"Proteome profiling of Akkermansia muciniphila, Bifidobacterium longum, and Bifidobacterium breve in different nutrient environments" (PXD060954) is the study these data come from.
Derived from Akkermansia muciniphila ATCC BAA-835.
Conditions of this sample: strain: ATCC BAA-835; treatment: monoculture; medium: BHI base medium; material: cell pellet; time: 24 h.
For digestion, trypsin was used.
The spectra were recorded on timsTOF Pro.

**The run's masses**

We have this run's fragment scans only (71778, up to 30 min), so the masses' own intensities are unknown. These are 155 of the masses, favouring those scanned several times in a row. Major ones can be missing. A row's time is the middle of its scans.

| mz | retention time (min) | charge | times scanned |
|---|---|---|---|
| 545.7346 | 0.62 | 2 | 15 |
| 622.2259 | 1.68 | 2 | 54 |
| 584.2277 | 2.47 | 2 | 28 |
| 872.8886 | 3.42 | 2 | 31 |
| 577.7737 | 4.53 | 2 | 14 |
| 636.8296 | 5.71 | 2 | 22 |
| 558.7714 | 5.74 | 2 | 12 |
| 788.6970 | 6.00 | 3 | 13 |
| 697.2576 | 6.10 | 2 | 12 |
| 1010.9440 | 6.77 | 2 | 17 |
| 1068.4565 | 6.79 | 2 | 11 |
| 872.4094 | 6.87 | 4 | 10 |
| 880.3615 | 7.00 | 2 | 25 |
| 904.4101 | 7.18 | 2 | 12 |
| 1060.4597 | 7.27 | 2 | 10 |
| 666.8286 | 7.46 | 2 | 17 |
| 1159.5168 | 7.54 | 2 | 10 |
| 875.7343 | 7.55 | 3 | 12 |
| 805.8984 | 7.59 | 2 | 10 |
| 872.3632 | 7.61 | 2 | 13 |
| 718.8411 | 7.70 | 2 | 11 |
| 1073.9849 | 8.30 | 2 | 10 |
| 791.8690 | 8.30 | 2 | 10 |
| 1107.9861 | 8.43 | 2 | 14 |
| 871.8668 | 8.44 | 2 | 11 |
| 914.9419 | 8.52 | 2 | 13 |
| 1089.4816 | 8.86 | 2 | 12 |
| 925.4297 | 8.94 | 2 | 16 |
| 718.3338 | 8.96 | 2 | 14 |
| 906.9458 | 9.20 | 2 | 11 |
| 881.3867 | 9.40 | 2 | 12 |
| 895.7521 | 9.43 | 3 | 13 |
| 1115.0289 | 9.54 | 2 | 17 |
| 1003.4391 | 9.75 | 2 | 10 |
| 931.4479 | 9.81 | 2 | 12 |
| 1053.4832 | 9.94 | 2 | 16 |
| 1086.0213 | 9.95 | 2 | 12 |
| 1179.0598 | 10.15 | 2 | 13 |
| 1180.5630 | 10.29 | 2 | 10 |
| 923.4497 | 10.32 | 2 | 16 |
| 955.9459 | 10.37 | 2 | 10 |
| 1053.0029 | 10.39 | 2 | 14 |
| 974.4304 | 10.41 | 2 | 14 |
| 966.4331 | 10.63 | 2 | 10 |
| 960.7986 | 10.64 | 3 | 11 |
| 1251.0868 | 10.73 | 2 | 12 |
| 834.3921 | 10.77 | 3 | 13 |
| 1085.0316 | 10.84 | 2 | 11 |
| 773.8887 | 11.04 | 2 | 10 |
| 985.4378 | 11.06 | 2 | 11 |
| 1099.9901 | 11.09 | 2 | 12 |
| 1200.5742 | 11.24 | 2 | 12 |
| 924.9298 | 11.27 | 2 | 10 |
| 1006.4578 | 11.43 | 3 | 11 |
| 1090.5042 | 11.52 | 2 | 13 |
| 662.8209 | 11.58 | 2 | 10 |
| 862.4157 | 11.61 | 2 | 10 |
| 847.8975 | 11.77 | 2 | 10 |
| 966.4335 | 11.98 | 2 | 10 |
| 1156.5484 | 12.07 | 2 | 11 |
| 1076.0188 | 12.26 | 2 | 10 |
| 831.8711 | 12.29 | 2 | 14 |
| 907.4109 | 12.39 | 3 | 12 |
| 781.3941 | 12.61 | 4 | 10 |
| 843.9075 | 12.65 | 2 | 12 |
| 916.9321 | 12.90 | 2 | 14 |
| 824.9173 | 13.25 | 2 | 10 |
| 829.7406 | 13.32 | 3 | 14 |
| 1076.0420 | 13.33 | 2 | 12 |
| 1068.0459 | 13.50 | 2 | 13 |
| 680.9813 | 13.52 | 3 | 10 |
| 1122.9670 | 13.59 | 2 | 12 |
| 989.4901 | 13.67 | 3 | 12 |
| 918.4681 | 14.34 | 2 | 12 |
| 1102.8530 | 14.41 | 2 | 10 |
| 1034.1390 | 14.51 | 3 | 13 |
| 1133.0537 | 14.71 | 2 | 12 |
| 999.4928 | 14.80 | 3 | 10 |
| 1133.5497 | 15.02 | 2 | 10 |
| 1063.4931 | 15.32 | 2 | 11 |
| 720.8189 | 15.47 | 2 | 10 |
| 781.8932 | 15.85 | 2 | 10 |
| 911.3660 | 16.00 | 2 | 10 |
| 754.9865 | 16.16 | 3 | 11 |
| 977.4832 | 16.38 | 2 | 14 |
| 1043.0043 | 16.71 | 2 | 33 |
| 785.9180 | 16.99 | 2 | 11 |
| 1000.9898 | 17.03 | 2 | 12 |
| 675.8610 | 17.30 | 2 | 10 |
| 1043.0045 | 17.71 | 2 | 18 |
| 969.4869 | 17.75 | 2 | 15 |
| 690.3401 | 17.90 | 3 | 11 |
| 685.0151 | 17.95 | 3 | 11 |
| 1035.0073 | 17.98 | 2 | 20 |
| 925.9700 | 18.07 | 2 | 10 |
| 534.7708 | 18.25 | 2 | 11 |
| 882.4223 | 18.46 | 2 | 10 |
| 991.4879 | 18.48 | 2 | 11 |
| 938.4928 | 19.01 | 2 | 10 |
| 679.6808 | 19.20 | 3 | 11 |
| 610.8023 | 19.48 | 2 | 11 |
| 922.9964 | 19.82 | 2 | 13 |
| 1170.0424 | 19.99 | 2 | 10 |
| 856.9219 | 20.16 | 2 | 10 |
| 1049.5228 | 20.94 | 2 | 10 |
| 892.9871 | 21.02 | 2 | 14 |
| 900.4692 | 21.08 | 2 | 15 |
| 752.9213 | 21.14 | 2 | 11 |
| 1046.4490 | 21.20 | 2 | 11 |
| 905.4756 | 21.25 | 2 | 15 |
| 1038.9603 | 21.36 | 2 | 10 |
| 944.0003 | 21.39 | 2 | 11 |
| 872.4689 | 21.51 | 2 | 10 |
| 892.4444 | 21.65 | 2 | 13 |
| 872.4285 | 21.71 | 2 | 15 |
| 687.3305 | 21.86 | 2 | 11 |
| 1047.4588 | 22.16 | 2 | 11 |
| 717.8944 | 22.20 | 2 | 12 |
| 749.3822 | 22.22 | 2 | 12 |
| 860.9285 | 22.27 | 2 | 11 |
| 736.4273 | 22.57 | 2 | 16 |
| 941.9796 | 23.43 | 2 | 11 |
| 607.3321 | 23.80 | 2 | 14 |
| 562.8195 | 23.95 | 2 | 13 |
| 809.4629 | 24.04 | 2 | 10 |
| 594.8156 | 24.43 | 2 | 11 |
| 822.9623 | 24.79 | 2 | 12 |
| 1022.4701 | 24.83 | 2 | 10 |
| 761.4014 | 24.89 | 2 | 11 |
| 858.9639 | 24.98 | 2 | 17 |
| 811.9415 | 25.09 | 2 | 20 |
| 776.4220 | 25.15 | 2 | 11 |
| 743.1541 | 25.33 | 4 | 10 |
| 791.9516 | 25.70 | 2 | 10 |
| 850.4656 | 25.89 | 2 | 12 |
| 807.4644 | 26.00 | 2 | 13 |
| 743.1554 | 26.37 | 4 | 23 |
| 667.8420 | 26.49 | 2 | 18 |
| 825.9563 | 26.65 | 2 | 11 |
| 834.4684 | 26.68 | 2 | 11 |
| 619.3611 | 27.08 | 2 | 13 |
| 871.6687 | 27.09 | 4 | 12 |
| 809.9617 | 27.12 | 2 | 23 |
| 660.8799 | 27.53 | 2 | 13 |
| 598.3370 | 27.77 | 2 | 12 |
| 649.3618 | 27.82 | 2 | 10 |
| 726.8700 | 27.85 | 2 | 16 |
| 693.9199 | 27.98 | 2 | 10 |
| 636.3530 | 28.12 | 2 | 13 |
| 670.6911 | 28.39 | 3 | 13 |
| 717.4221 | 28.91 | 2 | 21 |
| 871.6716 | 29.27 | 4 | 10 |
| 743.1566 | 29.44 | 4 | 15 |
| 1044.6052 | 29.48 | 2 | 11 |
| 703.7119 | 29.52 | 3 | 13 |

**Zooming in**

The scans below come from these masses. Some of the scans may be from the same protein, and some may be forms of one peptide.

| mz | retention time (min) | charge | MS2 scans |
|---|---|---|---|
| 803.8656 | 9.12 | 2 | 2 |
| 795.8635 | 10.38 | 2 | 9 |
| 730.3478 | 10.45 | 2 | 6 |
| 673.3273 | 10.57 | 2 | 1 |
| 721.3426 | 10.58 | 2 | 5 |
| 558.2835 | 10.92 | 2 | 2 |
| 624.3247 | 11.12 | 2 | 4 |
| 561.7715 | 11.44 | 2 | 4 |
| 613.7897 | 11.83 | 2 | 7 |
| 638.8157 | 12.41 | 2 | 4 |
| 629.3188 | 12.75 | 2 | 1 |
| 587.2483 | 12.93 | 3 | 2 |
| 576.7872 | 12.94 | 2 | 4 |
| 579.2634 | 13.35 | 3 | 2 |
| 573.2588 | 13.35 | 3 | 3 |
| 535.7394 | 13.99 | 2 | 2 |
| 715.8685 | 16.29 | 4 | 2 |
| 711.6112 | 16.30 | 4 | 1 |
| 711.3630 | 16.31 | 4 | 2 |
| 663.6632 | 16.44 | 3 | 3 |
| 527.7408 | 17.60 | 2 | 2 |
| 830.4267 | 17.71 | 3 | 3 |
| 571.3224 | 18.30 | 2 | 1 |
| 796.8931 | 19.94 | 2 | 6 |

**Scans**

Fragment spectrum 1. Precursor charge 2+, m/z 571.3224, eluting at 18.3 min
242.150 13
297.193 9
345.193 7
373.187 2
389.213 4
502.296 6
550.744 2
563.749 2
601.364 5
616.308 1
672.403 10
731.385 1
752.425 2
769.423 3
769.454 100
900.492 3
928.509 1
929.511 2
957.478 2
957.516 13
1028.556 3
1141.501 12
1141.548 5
Peptide matches: {"LAGMPAVIVDR": 0.99}
From: DNA mismatch repair protein MutS (mutS, B2UMX9)
Annotation:
242.150: b3
345.193: a4
373.187: b4
389.213: y3
502.296: y4
601.364: y5
672.403: y6
752.425: y7-NH3
769.454: y7
900.492: y8
957.516: y9
1028.556: y10

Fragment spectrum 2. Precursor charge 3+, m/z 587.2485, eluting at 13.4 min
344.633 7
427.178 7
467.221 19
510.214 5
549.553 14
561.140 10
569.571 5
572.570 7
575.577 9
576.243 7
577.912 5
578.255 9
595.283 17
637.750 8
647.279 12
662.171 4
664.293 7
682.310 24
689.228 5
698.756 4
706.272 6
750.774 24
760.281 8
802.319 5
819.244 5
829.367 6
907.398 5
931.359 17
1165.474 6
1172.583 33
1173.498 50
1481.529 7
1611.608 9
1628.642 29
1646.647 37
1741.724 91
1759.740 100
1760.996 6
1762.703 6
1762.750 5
Peptide matches: {"LKDEYEEFSQEYR plus an aluminium ion in place of three protons (+23.958 Da), site not determined": 0.90}
From: Chaperone protein HtpG (htpG, B2UP42)
Annotation:
467.221: y3
549.553: y12^3+
561.140: internal DEYE[Cation:Al]
578.255: y4-NH3
595.283: y4
637.750: y9^2+
664.293: y5-H2O
682.310: y5
750.774: y11-H2O^2+
802.319: b6
829.367: y6
931.359: b7
1165.474: b9
1628.642: y12-H2O
1646.647: y12
1759.740: prec

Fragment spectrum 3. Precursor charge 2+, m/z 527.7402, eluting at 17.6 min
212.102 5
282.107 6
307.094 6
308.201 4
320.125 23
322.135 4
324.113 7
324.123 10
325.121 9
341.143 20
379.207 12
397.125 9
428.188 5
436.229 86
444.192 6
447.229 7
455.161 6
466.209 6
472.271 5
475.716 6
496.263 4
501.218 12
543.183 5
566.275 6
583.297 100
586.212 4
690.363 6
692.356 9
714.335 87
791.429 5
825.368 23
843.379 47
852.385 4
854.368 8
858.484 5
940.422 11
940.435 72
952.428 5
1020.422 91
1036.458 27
Peptide matches: {"NPEMFGFGR": 0.99}
From: Chaperone protein HtpG (htpG, B2UP42)
Annotation:
212.102: b2
341.143: b3
379.207: y3
436.229: y4
455.161: b4-NH3
566.275: y5-NH3
583.297: y5
714.335: y6
825.368: y7-H2O
843.379: y7
940.435: y8

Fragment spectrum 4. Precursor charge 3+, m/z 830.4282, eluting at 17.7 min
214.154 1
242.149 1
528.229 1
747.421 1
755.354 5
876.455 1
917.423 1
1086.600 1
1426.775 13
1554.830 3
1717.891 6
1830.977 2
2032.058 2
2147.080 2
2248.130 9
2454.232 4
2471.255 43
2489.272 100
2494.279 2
Peptide matches: {"QLTDSNIYQPDKPLEITVATDK": 0.90}
From: Chaperone protein HtpG (htpG, B2UP42)
Annotation:
214.154: a2
242.149: b2
528.229: b5-NH3
747.421: y7
755.354: b7-NH3
1086.600: y10
1426.775: y13
1554.830: y14
1717.891: y15
1830.977: y16
2032.058: y18
2147.080: y19
2248.130: y20
2489.272: prec

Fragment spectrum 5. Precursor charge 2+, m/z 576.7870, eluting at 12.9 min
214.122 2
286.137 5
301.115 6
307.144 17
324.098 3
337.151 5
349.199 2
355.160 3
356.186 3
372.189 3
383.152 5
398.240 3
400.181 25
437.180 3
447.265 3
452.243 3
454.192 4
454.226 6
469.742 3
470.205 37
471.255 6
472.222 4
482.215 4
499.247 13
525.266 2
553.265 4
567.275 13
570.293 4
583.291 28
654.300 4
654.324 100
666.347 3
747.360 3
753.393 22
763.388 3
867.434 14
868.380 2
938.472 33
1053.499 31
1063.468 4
Peptide matches: {"VDANVALYC[Carbamidomethyl]K": 0.99}
From: Chaperone protein HtpG (htpG, B2UP42)
Annotation:
286.137: b3
301.115: internal DAN
307.144: y2
324.098: internal YC[Carbamidomethyl]
372.189: a4
383.152: b4-NH3
398.240: internal NVAL
400.181: b4
437.180: internal LYC[Carbamidomethyl]
469.742: y8^2+
470.205: y3
471.255: a5
499.247: b5
553.265: b6-NH3
570.293: b6
583.291: y4
654.324: y5
666.347: b7-NH3
753.393: y6
867.434: y7
938.472: y8
1053.499: y9

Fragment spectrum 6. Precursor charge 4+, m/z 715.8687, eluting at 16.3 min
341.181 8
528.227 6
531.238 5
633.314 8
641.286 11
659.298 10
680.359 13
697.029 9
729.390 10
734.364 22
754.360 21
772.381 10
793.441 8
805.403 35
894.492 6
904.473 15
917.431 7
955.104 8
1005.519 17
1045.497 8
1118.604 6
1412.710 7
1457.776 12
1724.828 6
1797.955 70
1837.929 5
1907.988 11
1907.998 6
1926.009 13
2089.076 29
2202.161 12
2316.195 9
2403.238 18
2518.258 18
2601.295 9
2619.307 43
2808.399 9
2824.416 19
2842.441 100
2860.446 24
Compared with scan 4, the neutral mass is about 371.18 Da heavier. Moved by the same mass: that scan's y7 to 1118.604 (y10 here), y10 to 1457.776 (y13 here), y13 to 1797.955 (y16 here), y14 to 1926.009 (y17 here), y15 to 2089.076 (y18 here).
Peptide matches: {"QLTDSNIYQPDKPLEITVATDKENK": 0.99}
From: Chaperone protein HtpG (htpG, B2UP42)
Annotation:
341.181: internal PDK
528.227: b5-NH3
633.314: y5
641.286: b6-H2O
659.298: b6
680.359: internal PDKPLE
697.029: y18^3+
729.390: y13^2+
734.364: y6
772.381: b7
793.441: y14^2+
805.403: y7
904.473: y8
917.431: b8-H2O
1005.519: y9
1045.497: b9-H2O
1118.604: y10
1457.776: y13
1797.955: y16
1837.929: b16-H2O
1907.998: y17-H2O
1926.009: y17
2089.076: y18
2202.161: y19
2316.195: y20
2403.238: y21
2518.258: y22
2601.295: y23-H2O
2619.307: y23
2860.446: prec

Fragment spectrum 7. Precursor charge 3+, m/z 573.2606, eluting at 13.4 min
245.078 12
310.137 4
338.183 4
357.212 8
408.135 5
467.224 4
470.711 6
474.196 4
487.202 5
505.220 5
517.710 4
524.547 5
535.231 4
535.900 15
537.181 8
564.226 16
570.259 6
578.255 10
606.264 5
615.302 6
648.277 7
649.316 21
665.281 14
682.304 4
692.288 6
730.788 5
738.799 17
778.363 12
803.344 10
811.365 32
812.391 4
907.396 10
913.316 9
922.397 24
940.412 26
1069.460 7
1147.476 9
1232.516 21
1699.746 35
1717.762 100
Peptide matches: {"LKDEYEEFS[Dehydrated]QEYR": 0.55}
From: Chaperone protein HtpG (htpG, B2UP42), if the peptide is right
Annotation:
245.078: internal DE
338.183: y2
357.212: b3
467.224: y3
470.711: y7^2+
474.196: internal EFS[Dehydrated]Q
535.231: y8^2+
537.181: internal DEYE
578.255: y4-NH3
649.316: b5
738.799: y11^2+
778.363: b6
811.365: y6
907.396: b7
922.397: y7-H2O
940.412: y7
1069.460: y8
1232.516: y9
1717.762: prec

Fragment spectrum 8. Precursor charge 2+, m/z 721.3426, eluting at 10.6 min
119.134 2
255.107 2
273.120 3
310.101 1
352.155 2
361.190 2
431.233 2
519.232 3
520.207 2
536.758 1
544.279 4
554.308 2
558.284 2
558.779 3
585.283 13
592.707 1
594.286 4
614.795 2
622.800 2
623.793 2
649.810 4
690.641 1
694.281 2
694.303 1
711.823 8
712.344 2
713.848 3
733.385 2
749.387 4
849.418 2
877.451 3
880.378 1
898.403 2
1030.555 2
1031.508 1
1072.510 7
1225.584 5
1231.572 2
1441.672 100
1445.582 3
Peptide matches: {"NT[Dehydrated]ETHQFQAEVR": 0.35}
From: Chaperone protein HtpG (htpG, B2UP42), if the peptide is right
Annotation:
310.101: b3-NH3
558.284: y9^2+
622.800: y10^2+
712.344: prec-H2O^2+
749.387: y6
877.451: y7

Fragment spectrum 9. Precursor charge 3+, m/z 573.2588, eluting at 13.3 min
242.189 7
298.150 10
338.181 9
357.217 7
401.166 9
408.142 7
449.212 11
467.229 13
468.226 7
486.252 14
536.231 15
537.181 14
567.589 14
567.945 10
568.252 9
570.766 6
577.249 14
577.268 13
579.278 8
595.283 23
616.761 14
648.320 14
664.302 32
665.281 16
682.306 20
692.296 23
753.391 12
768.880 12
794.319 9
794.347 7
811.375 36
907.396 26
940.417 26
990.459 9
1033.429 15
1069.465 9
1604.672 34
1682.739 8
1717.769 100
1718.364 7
Peptide matches: unidentified

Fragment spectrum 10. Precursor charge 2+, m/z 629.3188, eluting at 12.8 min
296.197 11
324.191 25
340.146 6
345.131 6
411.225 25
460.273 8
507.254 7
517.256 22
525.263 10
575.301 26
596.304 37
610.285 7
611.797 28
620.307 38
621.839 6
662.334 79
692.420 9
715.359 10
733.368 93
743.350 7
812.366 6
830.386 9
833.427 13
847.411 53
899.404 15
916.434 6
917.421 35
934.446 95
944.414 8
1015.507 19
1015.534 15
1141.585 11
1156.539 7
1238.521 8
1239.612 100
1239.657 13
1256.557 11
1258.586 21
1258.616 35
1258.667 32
Peptide matches: {"[Glu->pyro-Glu]-ELVSNASDALEK": 0.75}
From: Chaperone protein HtpG (htpG, B2UP42), if the peptide is right
Annotation:
296.197: a3
324.191: b3
411.225: b4
460.273: y4
507.254: b5-H2O
517.256: y10^2+
525.263: b5
575.301: y5
596.304: b6
620.307: prec-H2O^2+
662.334: y6
715.359: y7-H2O
733.368: y7
830.386: y8-NH3
847.411: y8
916.434: y9-H2O
917.421: y9-NH3
934.446: y9
1015.507: y10-H2O

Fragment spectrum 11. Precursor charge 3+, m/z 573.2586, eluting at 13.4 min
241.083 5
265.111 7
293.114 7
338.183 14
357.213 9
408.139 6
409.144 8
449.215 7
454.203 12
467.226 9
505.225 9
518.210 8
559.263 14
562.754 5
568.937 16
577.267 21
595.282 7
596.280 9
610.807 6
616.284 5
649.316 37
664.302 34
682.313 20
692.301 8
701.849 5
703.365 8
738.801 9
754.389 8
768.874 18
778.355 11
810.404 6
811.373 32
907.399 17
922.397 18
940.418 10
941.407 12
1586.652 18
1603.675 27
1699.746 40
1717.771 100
Peptide matches: not identified

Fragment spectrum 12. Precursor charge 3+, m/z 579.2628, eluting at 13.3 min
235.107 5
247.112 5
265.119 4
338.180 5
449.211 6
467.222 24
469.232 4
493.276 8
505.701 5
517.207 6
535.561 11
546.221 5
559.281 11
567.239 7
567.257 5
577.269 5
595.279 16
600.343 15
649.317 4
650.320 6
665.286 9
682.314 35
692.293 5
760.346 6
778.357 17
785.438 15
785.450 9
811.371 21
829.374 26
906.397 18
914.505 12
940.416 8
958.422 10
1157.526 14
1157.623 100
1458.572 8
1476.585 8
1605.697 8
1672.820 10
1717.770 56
Relative to scan 2, the neutral mass is about 23.96 Da lighter. Recurring here: scan 2's y3, y4, y5 and y6. Moved by the same mass: scan 2's b6 to 778.357.
Peptide matches: {"LKDEYEEFSQEYR": 0.99}
From: Chaperone protein HtpG (htpG, B2UP42)
Annotation:
338.180: y2
449.211: y3-H2O
467.222: y3
469.232: b4-NH3
577.269: y4-H2O
595.279: y4
649.317: b5
665.286: y5-NH3
682.314: y5
760.346: b6-H2O
778.357: b6
811.371: y6-H2O
829.374: y6
940.416: y7-H2O
958.422: y7
1476.585: y11-H2O

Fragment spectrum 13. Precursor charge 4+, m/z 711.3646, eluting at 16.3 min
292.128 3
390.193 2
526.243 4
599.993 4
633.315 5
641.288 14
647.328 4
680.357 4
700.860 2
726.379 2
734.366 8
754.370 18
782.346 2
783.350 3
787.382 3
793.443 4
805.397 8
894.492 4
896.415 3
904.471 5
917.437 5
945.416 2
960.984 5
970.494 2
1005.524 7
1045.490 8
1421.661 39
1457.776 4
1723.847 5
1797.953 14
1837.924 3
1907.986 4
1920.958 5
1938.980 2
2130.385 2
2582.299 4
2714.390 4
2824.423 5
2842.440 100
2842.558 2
Peptide matches: {"QLT[Dehydrated]DSNIYQPDKPLEITVATDKENK": 0.35, "QLTDS[Dehydrated]NIYQPDKPLEITVATDKENK": 0.25, "QLTD[Dehydrated]SNIYQPDKPLEITVATDKENK": 0.20}
The fragments leave the site open.
From: Chaperone protein HtpG (htpG, B2UP42), if the peptide is right
Annotation (best match):
292.128: internal YQ
390.193: y3
599.993: y16^3+
633.315: y5
641.288: b6
680.357: internal PDKPLE
726.379: a7
734.366: y6
754.370: b7
787.382: y7-H2O
793.443: y14^2+
805.397: y7
904.471: y8
917.437: b8
960.984: b17-H2O^2+
1005.524: y9
1045.490: b9
1457.776: y13
1797.953: y16
1837.924: b16
1907.986: y17-H2O
1920.958: b17-H2O
1938.980: b17
2582.299: b23
2714.390: y24
2842.440: prec

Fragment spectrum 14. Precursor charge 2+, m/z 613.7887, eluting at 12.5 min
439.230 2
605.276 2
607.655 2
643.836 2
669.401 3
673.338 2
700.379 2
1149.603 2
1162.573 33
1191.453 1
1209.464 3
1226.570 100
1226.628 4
Peptide matches: {"RNPEM[Oxidation]FGFGR": 0.60}
From: Chaperone protein HtpG (htpG, B2UP42), if the peptide is right
Annotation:
605.276: prec-NH3^2+
1226.570: prec

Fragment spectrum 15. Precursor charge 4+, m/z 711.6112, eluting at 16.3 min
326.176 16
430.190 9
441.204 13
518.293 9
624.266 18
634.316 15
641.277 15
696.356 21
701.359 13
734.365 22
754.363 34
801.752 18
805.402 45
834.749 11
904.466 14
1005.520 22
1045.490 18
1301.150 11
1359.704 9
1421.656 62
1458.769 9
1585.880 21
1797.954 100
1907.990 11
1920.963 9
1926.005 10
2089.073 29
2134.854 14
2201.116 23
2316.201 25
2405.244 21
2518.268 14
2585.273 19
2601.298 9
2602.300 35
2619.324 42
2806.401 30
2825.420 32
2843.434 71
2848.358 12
Against scan 6, the neutral mass is about 17.03 Da lighter. Recurring here: that scan's y8, y9, y16, y17, y18, y20, y22 and y23.
Peptide matches: {"[Gln->pyro-Glu]-QLTDSNIYQPDKPLEITVATDKENK": 0.99}
From: Chaperone protein HtpG (htpG, B2UP42)
Annotation:
326.176: b3
430.190: internal DSNI
441.204: b4
518.293: y4
624.266: b6-H2O
734.365: y6
801.752: y21^3+
805.402: y7
904.466: y8
1005.520: y9
1301.150: y23-H2O^2+
1585.880: y14
1797.954: y16
1907.990: y17-H2O
1926.005: y17
2089.073: y18
2316.201: y20
2518.268: y22
2601.298: y23-H2O
2602.300: y23-NH3
2619.324: y23
2843.434: prec

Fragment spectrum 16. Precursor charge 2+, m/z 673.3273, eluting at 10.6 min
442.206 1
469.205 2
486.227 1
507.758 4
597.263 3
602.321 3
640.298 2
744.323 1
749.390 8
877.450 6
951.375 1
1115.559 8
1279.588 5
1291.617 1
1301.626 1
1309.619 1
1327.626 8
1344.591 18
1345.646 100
Peptide matches: {"TETHQFQAEVR": 0.99}
From: Chaperone protein HtpG (htpG, B2UP42)
Annotation:
469.205: b4
507.758: y8^2+
597.263: b5
602.321: y5
744.323: b6
749.390: y6
877.450: y7
1115.559: y9
1345.646: prec

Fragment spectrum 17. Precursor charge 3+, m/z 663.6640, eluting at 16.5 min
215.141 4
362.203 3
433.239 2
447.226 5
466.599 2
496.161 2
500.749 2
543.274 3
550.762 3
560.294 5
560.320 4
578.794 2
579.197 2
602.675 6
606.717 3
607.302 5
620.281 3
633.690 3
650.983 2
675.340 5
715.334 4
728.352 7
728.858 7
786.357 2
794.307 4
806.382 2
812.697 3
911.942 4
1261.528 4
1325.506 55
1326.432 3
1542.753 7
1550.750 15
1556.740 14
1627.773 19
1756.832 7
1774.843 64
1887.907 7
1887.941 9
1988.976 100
Peptide matches: {"TLFATHYHELTDLANSR": 0.99}
From: DNA mismatch repair protein MutS (mutS, B2UMX9)
Annotation:
215.141: b2
362.203: b3
433.239: b4
447.226: y4
500.749: y9-H2O^2+
550.762: b9^2+
560.320: y5
607.302: b10^2+
675.340: y6
715.334: b12^2+
728.352: y12^2+
728.858: y12^2+ isotope
1542.753: b13
1556.740: y13
1627.773: y14
1756.832: y15-H2O
1774.843: y15
1887.941: y16
1988.976: prec

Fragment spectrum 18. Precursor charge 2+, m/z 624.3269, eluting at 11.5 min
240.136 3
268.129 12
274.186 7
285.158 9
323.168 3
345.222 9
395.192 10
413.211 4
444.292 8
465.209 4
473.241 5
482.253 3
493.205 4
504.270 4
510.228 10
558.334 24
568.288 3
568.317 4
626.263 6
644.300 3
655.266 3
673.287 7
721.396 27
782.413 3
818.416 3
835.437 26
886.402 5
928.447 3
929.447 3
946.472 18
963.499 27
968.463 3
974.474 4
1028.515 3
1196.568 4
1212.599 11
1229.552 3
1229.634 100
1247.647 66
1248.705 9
Peptide matches: {"QGVQNYNVAVR": 0.99}
From: DNA mismatch repair protein MutS (mutS, B2UMX9)
Annotation:
268.129: b3-NH3
274.186: y2
285.158: b3
345.222: y3
413.211: b4
444.292: y4
482.253: y8^2+
510.228: b5-NH3
558.334: y5
673.287: b6-NH3
721.396: y6
818.416: y7-NH3
835.437: y7
886.402: b8-NH3
946.472: y8-NH3
963.499: y8
974.474: b9
1247.647: prec

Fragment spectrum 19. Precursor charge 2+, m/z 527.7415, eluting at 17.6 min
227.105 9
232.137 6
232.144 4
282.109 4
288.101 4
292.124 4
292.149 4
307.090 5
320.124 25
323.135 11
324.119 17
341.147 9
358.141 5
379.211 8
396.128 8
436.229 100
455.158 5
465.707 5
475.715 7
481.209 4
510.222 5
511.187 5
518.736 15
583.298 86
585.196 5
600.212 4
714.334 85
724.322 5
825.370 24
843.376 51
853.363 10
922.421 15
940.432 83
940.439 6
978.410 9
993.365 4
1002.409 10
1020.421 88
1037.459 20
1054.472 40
The same precursor as scan 3 and at about the same time. The peaks in common include scan 3's b3, y3, y4, y5, y6, y7 and y8.
Peptide matches: {"NPEMFGFGR": 0.99}
From: Chaperone protein HtpG (htpG, B2UP42)
Annotation:
232.137: y2
292.149: y5^2+
323.135: b3-H2O
324.119: b3-NH3
341.147: b3
358.141: internal PEM
379.211: y3
436.229: y4
455.158: b4-NH3
518.736: prec-H2O^2+
583.298: y5
714.334: y6
825.370: y7-H2O
843.376: y7
922.421: y8-H2O
940.432: y8
1054.472: prec

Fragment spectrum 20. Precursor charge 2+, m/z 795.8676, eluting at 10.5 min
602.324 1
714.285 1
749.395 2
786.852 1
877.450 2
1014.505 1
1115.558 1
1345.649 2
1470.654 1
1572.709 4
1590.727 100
Against scan 16, the neutral mass is about 245.08 Da heavier. Recurring here: scan 16's y5, y6, y7 and y9. Moved by the same mass: that scan's b4 to 714.285 (b6 here).
Peptide matches: {"MNTETHQFQAEVR": 0.90}
From: Chaperone protein HtpG (htpG, B2UP42)
Annotation:
602.324: y5
714.285: b6
749.395: y6
877.450: y7
1014.505: y8
1115.558: y9
1345.649: y11
1590.727: prec

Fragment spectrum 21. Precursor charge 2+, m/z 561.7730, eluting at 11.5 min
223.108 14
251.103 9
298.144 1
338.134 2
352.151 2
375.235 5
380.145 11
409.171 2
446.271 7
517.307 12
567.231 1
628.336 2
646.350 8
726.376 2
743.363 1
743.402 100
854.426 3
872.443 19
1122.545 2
Peptide matches: {"SYEPEAASLR": 0.99}
From: Chaperone protein HtpG (htpG, B2UP42)
Annotation:
223.108: a2
251.103: b2
352.151: a3
375.235: y3
380.145: b3
446.271: y4
517.307: y5
628.336: y6-H2O
646.350: y6
726.376: y7-NH3
743.402: y7
854.426: y8-H2O
872.443: y8
1122.545: prec

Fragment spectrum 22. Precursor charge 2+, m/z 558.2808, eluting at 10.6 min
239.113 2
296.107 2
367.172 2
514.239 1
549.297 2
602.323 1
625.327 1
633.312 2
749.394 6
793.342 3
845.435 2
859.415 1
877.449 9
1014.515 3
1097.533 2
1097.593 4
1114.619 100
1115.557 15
Against scan 16, the neutral mass is about 230.09 Da lighter. Shared peaks include that scan's y5, y6 and y7. Shifted by that mass: that scan's b4 to 239.113 (b2 here), b5 to 367.172 (b3 here), b6 to 514.239 (b4 here).
Peptide matches: {"THQFQAEVR": 0.99}
From: Chaperone protein HtpG (htpG, B2UP42)
Annotation:
239.113: b2
367.172: b3
514.239: b4
602.323: y5
749.394: y6
877.449: y7
1014.515: y8
1115.557: prec

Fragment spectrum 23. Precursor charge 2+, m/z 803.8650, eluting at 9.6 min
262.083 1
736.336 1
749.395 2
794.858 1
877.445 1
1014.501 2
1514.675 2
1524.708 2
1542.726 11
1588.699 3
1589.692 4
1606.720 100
Against scan 20, the neutral mass is about 15.99 Da heavier. Recurring here: that scan's y6, y7 and y8.
Peptide matches: {"M[Oxidation]NTETHQFQAEVR": 0.90}
From: Chaperone protein HtpG (htpG, B2UP42)
Annotation:
262.083: b2
749.395: y6
794.858: prec-H2O^2+
877.445: y7
1014.501: y8
1606.720: prec

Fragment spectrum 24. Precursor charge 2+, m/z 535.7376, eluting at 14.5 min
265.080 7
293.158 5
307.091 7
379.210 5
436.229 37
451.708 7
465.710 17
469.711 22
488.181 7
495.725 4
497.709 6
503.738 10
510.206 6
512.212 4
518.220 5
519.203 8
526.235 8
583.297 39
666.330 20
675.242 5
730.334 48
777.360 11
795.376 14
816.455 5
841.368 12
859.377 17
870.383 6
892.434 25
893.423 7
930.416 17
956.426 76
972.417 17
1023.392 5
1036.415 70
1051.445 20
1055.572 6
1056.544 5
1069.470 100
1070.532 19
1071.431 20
Against scan 19, the neutral mass is about 15.99 Da heavier. Recurring here: scan 19's y3, y4 and y5. Moved by the same mass: that scan's y6 to 730.334, y7 to 859.377, y8 to 956.426.
Peptide matches: {"NPEM[Oxidation]FGFGR": 0.99}
From: Chaperone protein HtpG (htpG, B2UP42)
Annotation:
379.210: y3
436.229: y4
469.711: y8-H2O^2+
488.181: b4
503.738: prec-CH4SO^2+
583.297: y5
675.242: b6-NH3
730.334: y6
795.376: y7-CH4SO
841.368: y7-H2O
859.377: y7
892.434: y8-CH4SO
956.426: y8

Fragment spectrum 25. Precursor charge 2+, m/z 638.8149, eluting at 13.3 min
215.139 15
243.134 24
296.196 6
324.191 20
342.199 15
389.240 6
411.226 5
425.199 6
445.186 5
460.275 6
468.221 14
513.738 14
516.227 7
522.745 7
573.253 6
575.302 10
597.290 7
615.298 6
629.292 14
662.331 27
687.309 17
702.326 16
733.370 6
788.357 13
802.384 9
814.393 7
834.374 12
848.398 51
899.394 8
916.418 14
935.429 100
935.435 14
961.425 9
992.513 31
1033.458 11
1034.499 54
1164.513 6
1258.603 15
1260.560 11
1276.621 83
Peptide matches: {"ELVSN[Deamidated]ASDALEK": 0.99}
From: Chaperone protein HtpG (htpG, B2UP42)
Annotation:
215.139: a2
243.134: b2
324.191: b3-H2O
342.199: b3
389.240: y3
411.226: b4-H2O
460.275: y4
468.221: y9^2+
575.302: y5
597.290: b6-H2O
615.298: b6
662.331: y6
702.326: b7
733.370: y7
848.398: y8
935.429: y9
1034.499: y10
1276.621: prec

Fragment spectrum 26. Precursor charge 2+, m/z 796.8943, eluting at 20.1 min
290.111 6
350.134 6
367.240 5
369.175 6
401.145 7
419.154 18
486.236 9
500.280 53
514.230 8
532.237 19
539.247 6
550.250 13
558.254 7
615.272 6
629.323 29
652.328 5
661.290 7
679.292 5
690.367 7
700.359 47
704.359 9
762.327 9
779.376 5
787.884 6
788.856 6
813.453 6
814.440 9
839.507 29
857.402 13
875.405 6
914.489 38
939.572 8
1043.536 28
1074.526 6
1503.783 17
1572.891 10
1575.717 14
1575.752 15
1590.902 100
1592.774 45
Peptide matches: {"EGYSIETLAEPLDR": 0.99}
From: Chaperone protein HtpG (htpG, B2UP42)
Annotation:
350.134: b3
419.154: b4-H2O
500.280: y4
532.237: b5-H2O
550.250: b5
629.323: y5
661.290: b6-H2O
679.292: b6
700.359: y6
762.327: b7-H2O
787.884: prec-H2O^2+
813.453: y7
875.405: b8-H2O
914.489: y8
1043.536: y9
1592.774: prec

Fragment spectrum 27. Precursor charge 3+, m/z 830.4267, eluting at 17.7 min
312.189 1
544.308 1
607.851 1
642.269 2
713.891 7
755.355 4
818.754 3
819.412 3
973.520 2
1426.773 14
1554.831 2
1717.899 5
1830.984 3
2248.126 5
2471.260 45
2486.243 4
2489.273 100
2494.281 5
The same precursor as scan 4 and at about the same time. The peaks in common include that scan's y13, y14, y15, y16 and y20.
Peptide matches: {"QLTDSNIYQPDKPLEITVATDK": 0.90}
From: Chaperone protein HtpG (htpG, B2UP42)
Annotation:
607.851: y11^2+
642.269: b6-NH3
713.891: y13^2+
755.355: b7-NH3
1426.773: y13
1554.831: y14
1717.899: y15
1830.984: y16
2248.126: y20
2489.273: prec

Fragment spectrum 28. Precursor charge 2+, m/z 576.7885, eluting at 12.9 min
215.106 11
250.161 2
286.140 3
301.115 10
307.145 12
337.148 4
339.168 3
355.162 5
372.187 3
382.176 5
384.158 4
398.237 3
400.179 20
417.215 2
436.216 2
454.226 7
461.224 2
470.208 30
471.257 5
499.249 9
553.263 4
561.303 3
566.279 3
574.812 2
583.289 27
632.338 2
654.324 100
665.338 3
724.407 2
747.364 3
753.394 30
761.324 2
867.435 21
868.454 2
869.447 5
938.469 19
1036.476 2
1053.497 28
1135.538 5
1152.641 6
Same precursor as scan 5 and at about the same time. Recurring here: scan 5's y2, y3, y4, y5, y6, y7, y8 and y9.
Peptide matches: {"VDANVALYC[Carbamidomethyl]K": 0.99}
From: Chaperone protein HtpG (htpG, B2UP42)
Annotation:
215.106: b2
286.140: b3
301.115: internal DAN
307.145: y2
372.187: a4
382.176: b4-H2O
398.237: internal NVAL
400.179: b4
461.224: y8-NH3^2+
470.208: y3
471.257: a5
499.249: b5
553.263: b6-NH3
583.289: y4
654.324: y5
753.394: y6
867.435: y7
938.469: y8
1036.476: y9-NH3
1053.497: y9

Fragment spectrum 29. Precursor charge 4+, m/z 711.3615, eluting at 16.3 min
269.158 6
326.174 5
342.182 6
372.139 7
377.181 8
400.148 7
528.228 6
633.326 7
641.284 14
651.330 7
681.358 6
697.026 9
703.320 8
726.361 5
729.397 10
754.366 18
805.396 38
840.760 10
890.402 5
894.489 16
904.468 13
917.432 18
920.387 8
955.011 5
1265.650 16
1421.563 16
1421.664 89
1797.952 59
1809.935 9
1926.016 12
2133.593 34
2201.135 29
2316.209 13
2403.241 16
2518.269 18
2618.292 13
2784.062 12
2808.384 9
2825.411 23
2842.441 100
Peptide matches: no reliable match

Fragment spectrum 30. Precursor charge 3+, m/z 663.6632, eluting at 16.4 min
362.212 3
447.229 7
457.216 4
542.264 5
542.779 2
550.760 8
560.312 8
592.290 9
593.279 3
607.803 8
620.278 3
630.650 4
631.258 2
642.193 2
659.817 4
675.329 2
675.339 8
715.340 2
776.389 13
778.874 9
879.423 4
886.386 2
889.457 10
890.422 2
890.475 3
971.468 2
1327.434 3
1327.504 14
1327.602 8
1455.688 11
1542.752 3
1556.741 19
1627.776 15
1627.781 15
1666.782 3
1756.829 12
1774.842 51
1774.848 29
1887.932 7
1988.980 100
Same precursor as scan 17 and at about the same time. The peaks in common include that scan's b13, y4, y5, y6, y13, y14, y15 and y16.
Peptide matches: {"TLFATHYHELTDLANSR": 0.99}
From: DNA mismatch repair protein MutS (mutS, B2UMX9)
Annotation:
447.229: y4
457.216: internal FATH
550.760: b9^2+
560.312: y5
592.290: y15^3+
659.817: y11^2+
675.339: y6
715.340: b12^2+
776.389: y7
778.874: y13^2+
879.423: y15-NH3^2+
971.468: b8
1455.688: y12
1542.752: b13
1556.741: y13
1627.781: y14
1756.829: y15-H2O
1774.848: y15
1887.932: y16
1988.980: prec

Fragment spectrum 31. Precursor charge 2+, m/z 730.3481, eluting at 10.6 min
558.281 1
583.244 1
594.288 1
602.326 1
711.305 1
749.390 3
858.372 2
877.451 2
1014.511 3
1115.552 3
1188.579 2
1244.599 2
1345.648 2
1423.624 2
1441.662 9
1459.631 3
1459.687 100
Against scan 16, this peptide measures about 114.04 Da heavier. Shared peaks include scan 16's y5, y6, y7 and y9. Moved by the same mass: scan 16's b4 to 583.244 (b5 here), b5 to 711.305 (b6 here), b6 to 858.372 (b7 here).
Peptide matches: {"NTETHQFQAEVR": 0.99}
From: Chaperone protein HtpG (htpG, B2UP42)
Annotation:
558.281: y9^2+
583.244: b5
602.326: y5
711.305: b6
749.390: y6
858.372: b7
877.451: y7
1014.511: y8
1115.552: y9
1244.599: y10
1345.648: y11
1459.687: prec

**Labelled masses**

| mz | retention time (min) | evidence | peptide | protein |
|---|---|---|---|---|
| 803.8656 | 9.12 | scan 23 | M[Oxidation]NTETHQFQAEVR | htpG |
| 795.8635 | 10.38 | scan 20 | MNTETHQFQAEVR | htpG |
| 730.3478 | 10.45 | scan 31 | NTETHQFQAEVR | htpG |
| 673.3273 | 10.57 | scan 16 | TETHQFQAEVR | htpG |
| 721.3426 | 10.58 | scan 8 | NT[Dehydrated]ETHQFQAEVR (only a guess) | htpG, if the peptide is right |
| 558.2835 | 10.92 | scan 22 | THQFQAEVR | htpG |
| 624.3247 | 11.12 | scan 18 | QGVQNYNVAVR | mutS |
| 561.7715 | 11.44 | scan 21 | SYEPEAASLR | htpG |
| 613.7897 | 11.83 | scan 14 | RNPEM[Oxidation]FGFGR (uncertain) | htpG, if the peptide is right |
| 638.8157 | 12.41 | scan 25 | ELVSN[Deamidated]ASDALEK | htpG |
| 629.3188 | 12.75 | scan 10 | [Glu->pyro-Glu]-ELVSNASDALEK (uncertain) | htpG, if the peptide is right |
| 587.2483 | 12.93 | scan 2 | LKDEYEEFSQEYR and an aluminium ion in place of three protons (+23.958 Da), position not fixed by the fragments | htpG |
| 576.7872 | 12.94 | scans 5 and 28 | VDANVALYC[Carbamidomethyl]K | htpG |
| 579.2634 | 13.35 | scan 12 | LKDEYEEFSQEYR | htpG |
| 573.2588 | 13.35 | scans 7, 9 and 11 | LKDEYEEFS[Dehydrated]QEYR (uncertain) | htpG, if the peptide is right |
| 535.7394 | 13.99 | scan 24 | NPEM[Oxidation]FGFGR | htpG |
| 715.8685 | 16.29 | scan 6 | QLTDSNIYQPDKPLEITVATDKENK | htpG |
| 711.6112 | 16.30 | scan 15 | [Gln->pyro-Glu]-QLTDSNIYQPDKPLEITVATDKENK | htpG |
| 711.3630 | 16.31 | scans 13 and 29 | QLT[Dehydrated]DSNIYQPDKPLEITVATDKENK (only a guess) | htpG, if the peptide is right |
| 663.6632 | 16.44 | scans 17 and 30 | TLFATHYHELTDLANSR | mutS |
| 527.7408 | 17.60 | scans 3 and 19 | NPEMFGFGR | htpG |
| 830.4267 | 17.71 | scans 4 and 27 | QLTDSNIYQPDKPLEITVATDK | htpG |
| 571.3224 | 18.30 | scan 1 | LAGMPAVIVDR | mutS |
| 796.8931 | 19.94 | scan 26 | EGYSIETLAEPLDR | htpG |

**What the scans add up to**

- Scans 1, 17, 18 and 30: 3 peptides of DNA mismatch repair protein MutS (mutS, B2UMX9). These scans cover residues 710-737 and 765-775 of its 823 residues.
- Scans 2, 3, 4, 5, 6, 12, 15, 16, 19, 20, 21, 22, 23, 24, 25, 26, 27, 28 and 31: 12 peptides of Chaperone protein HtpG (htpG, B2UP42). These scans cover residues 1-13, 33-44, 49-73, 142-151, 158-171, 179-191 and 271-289 of its 613 residues. Scans 7, 8, 10, 13 and 14 may belong here too.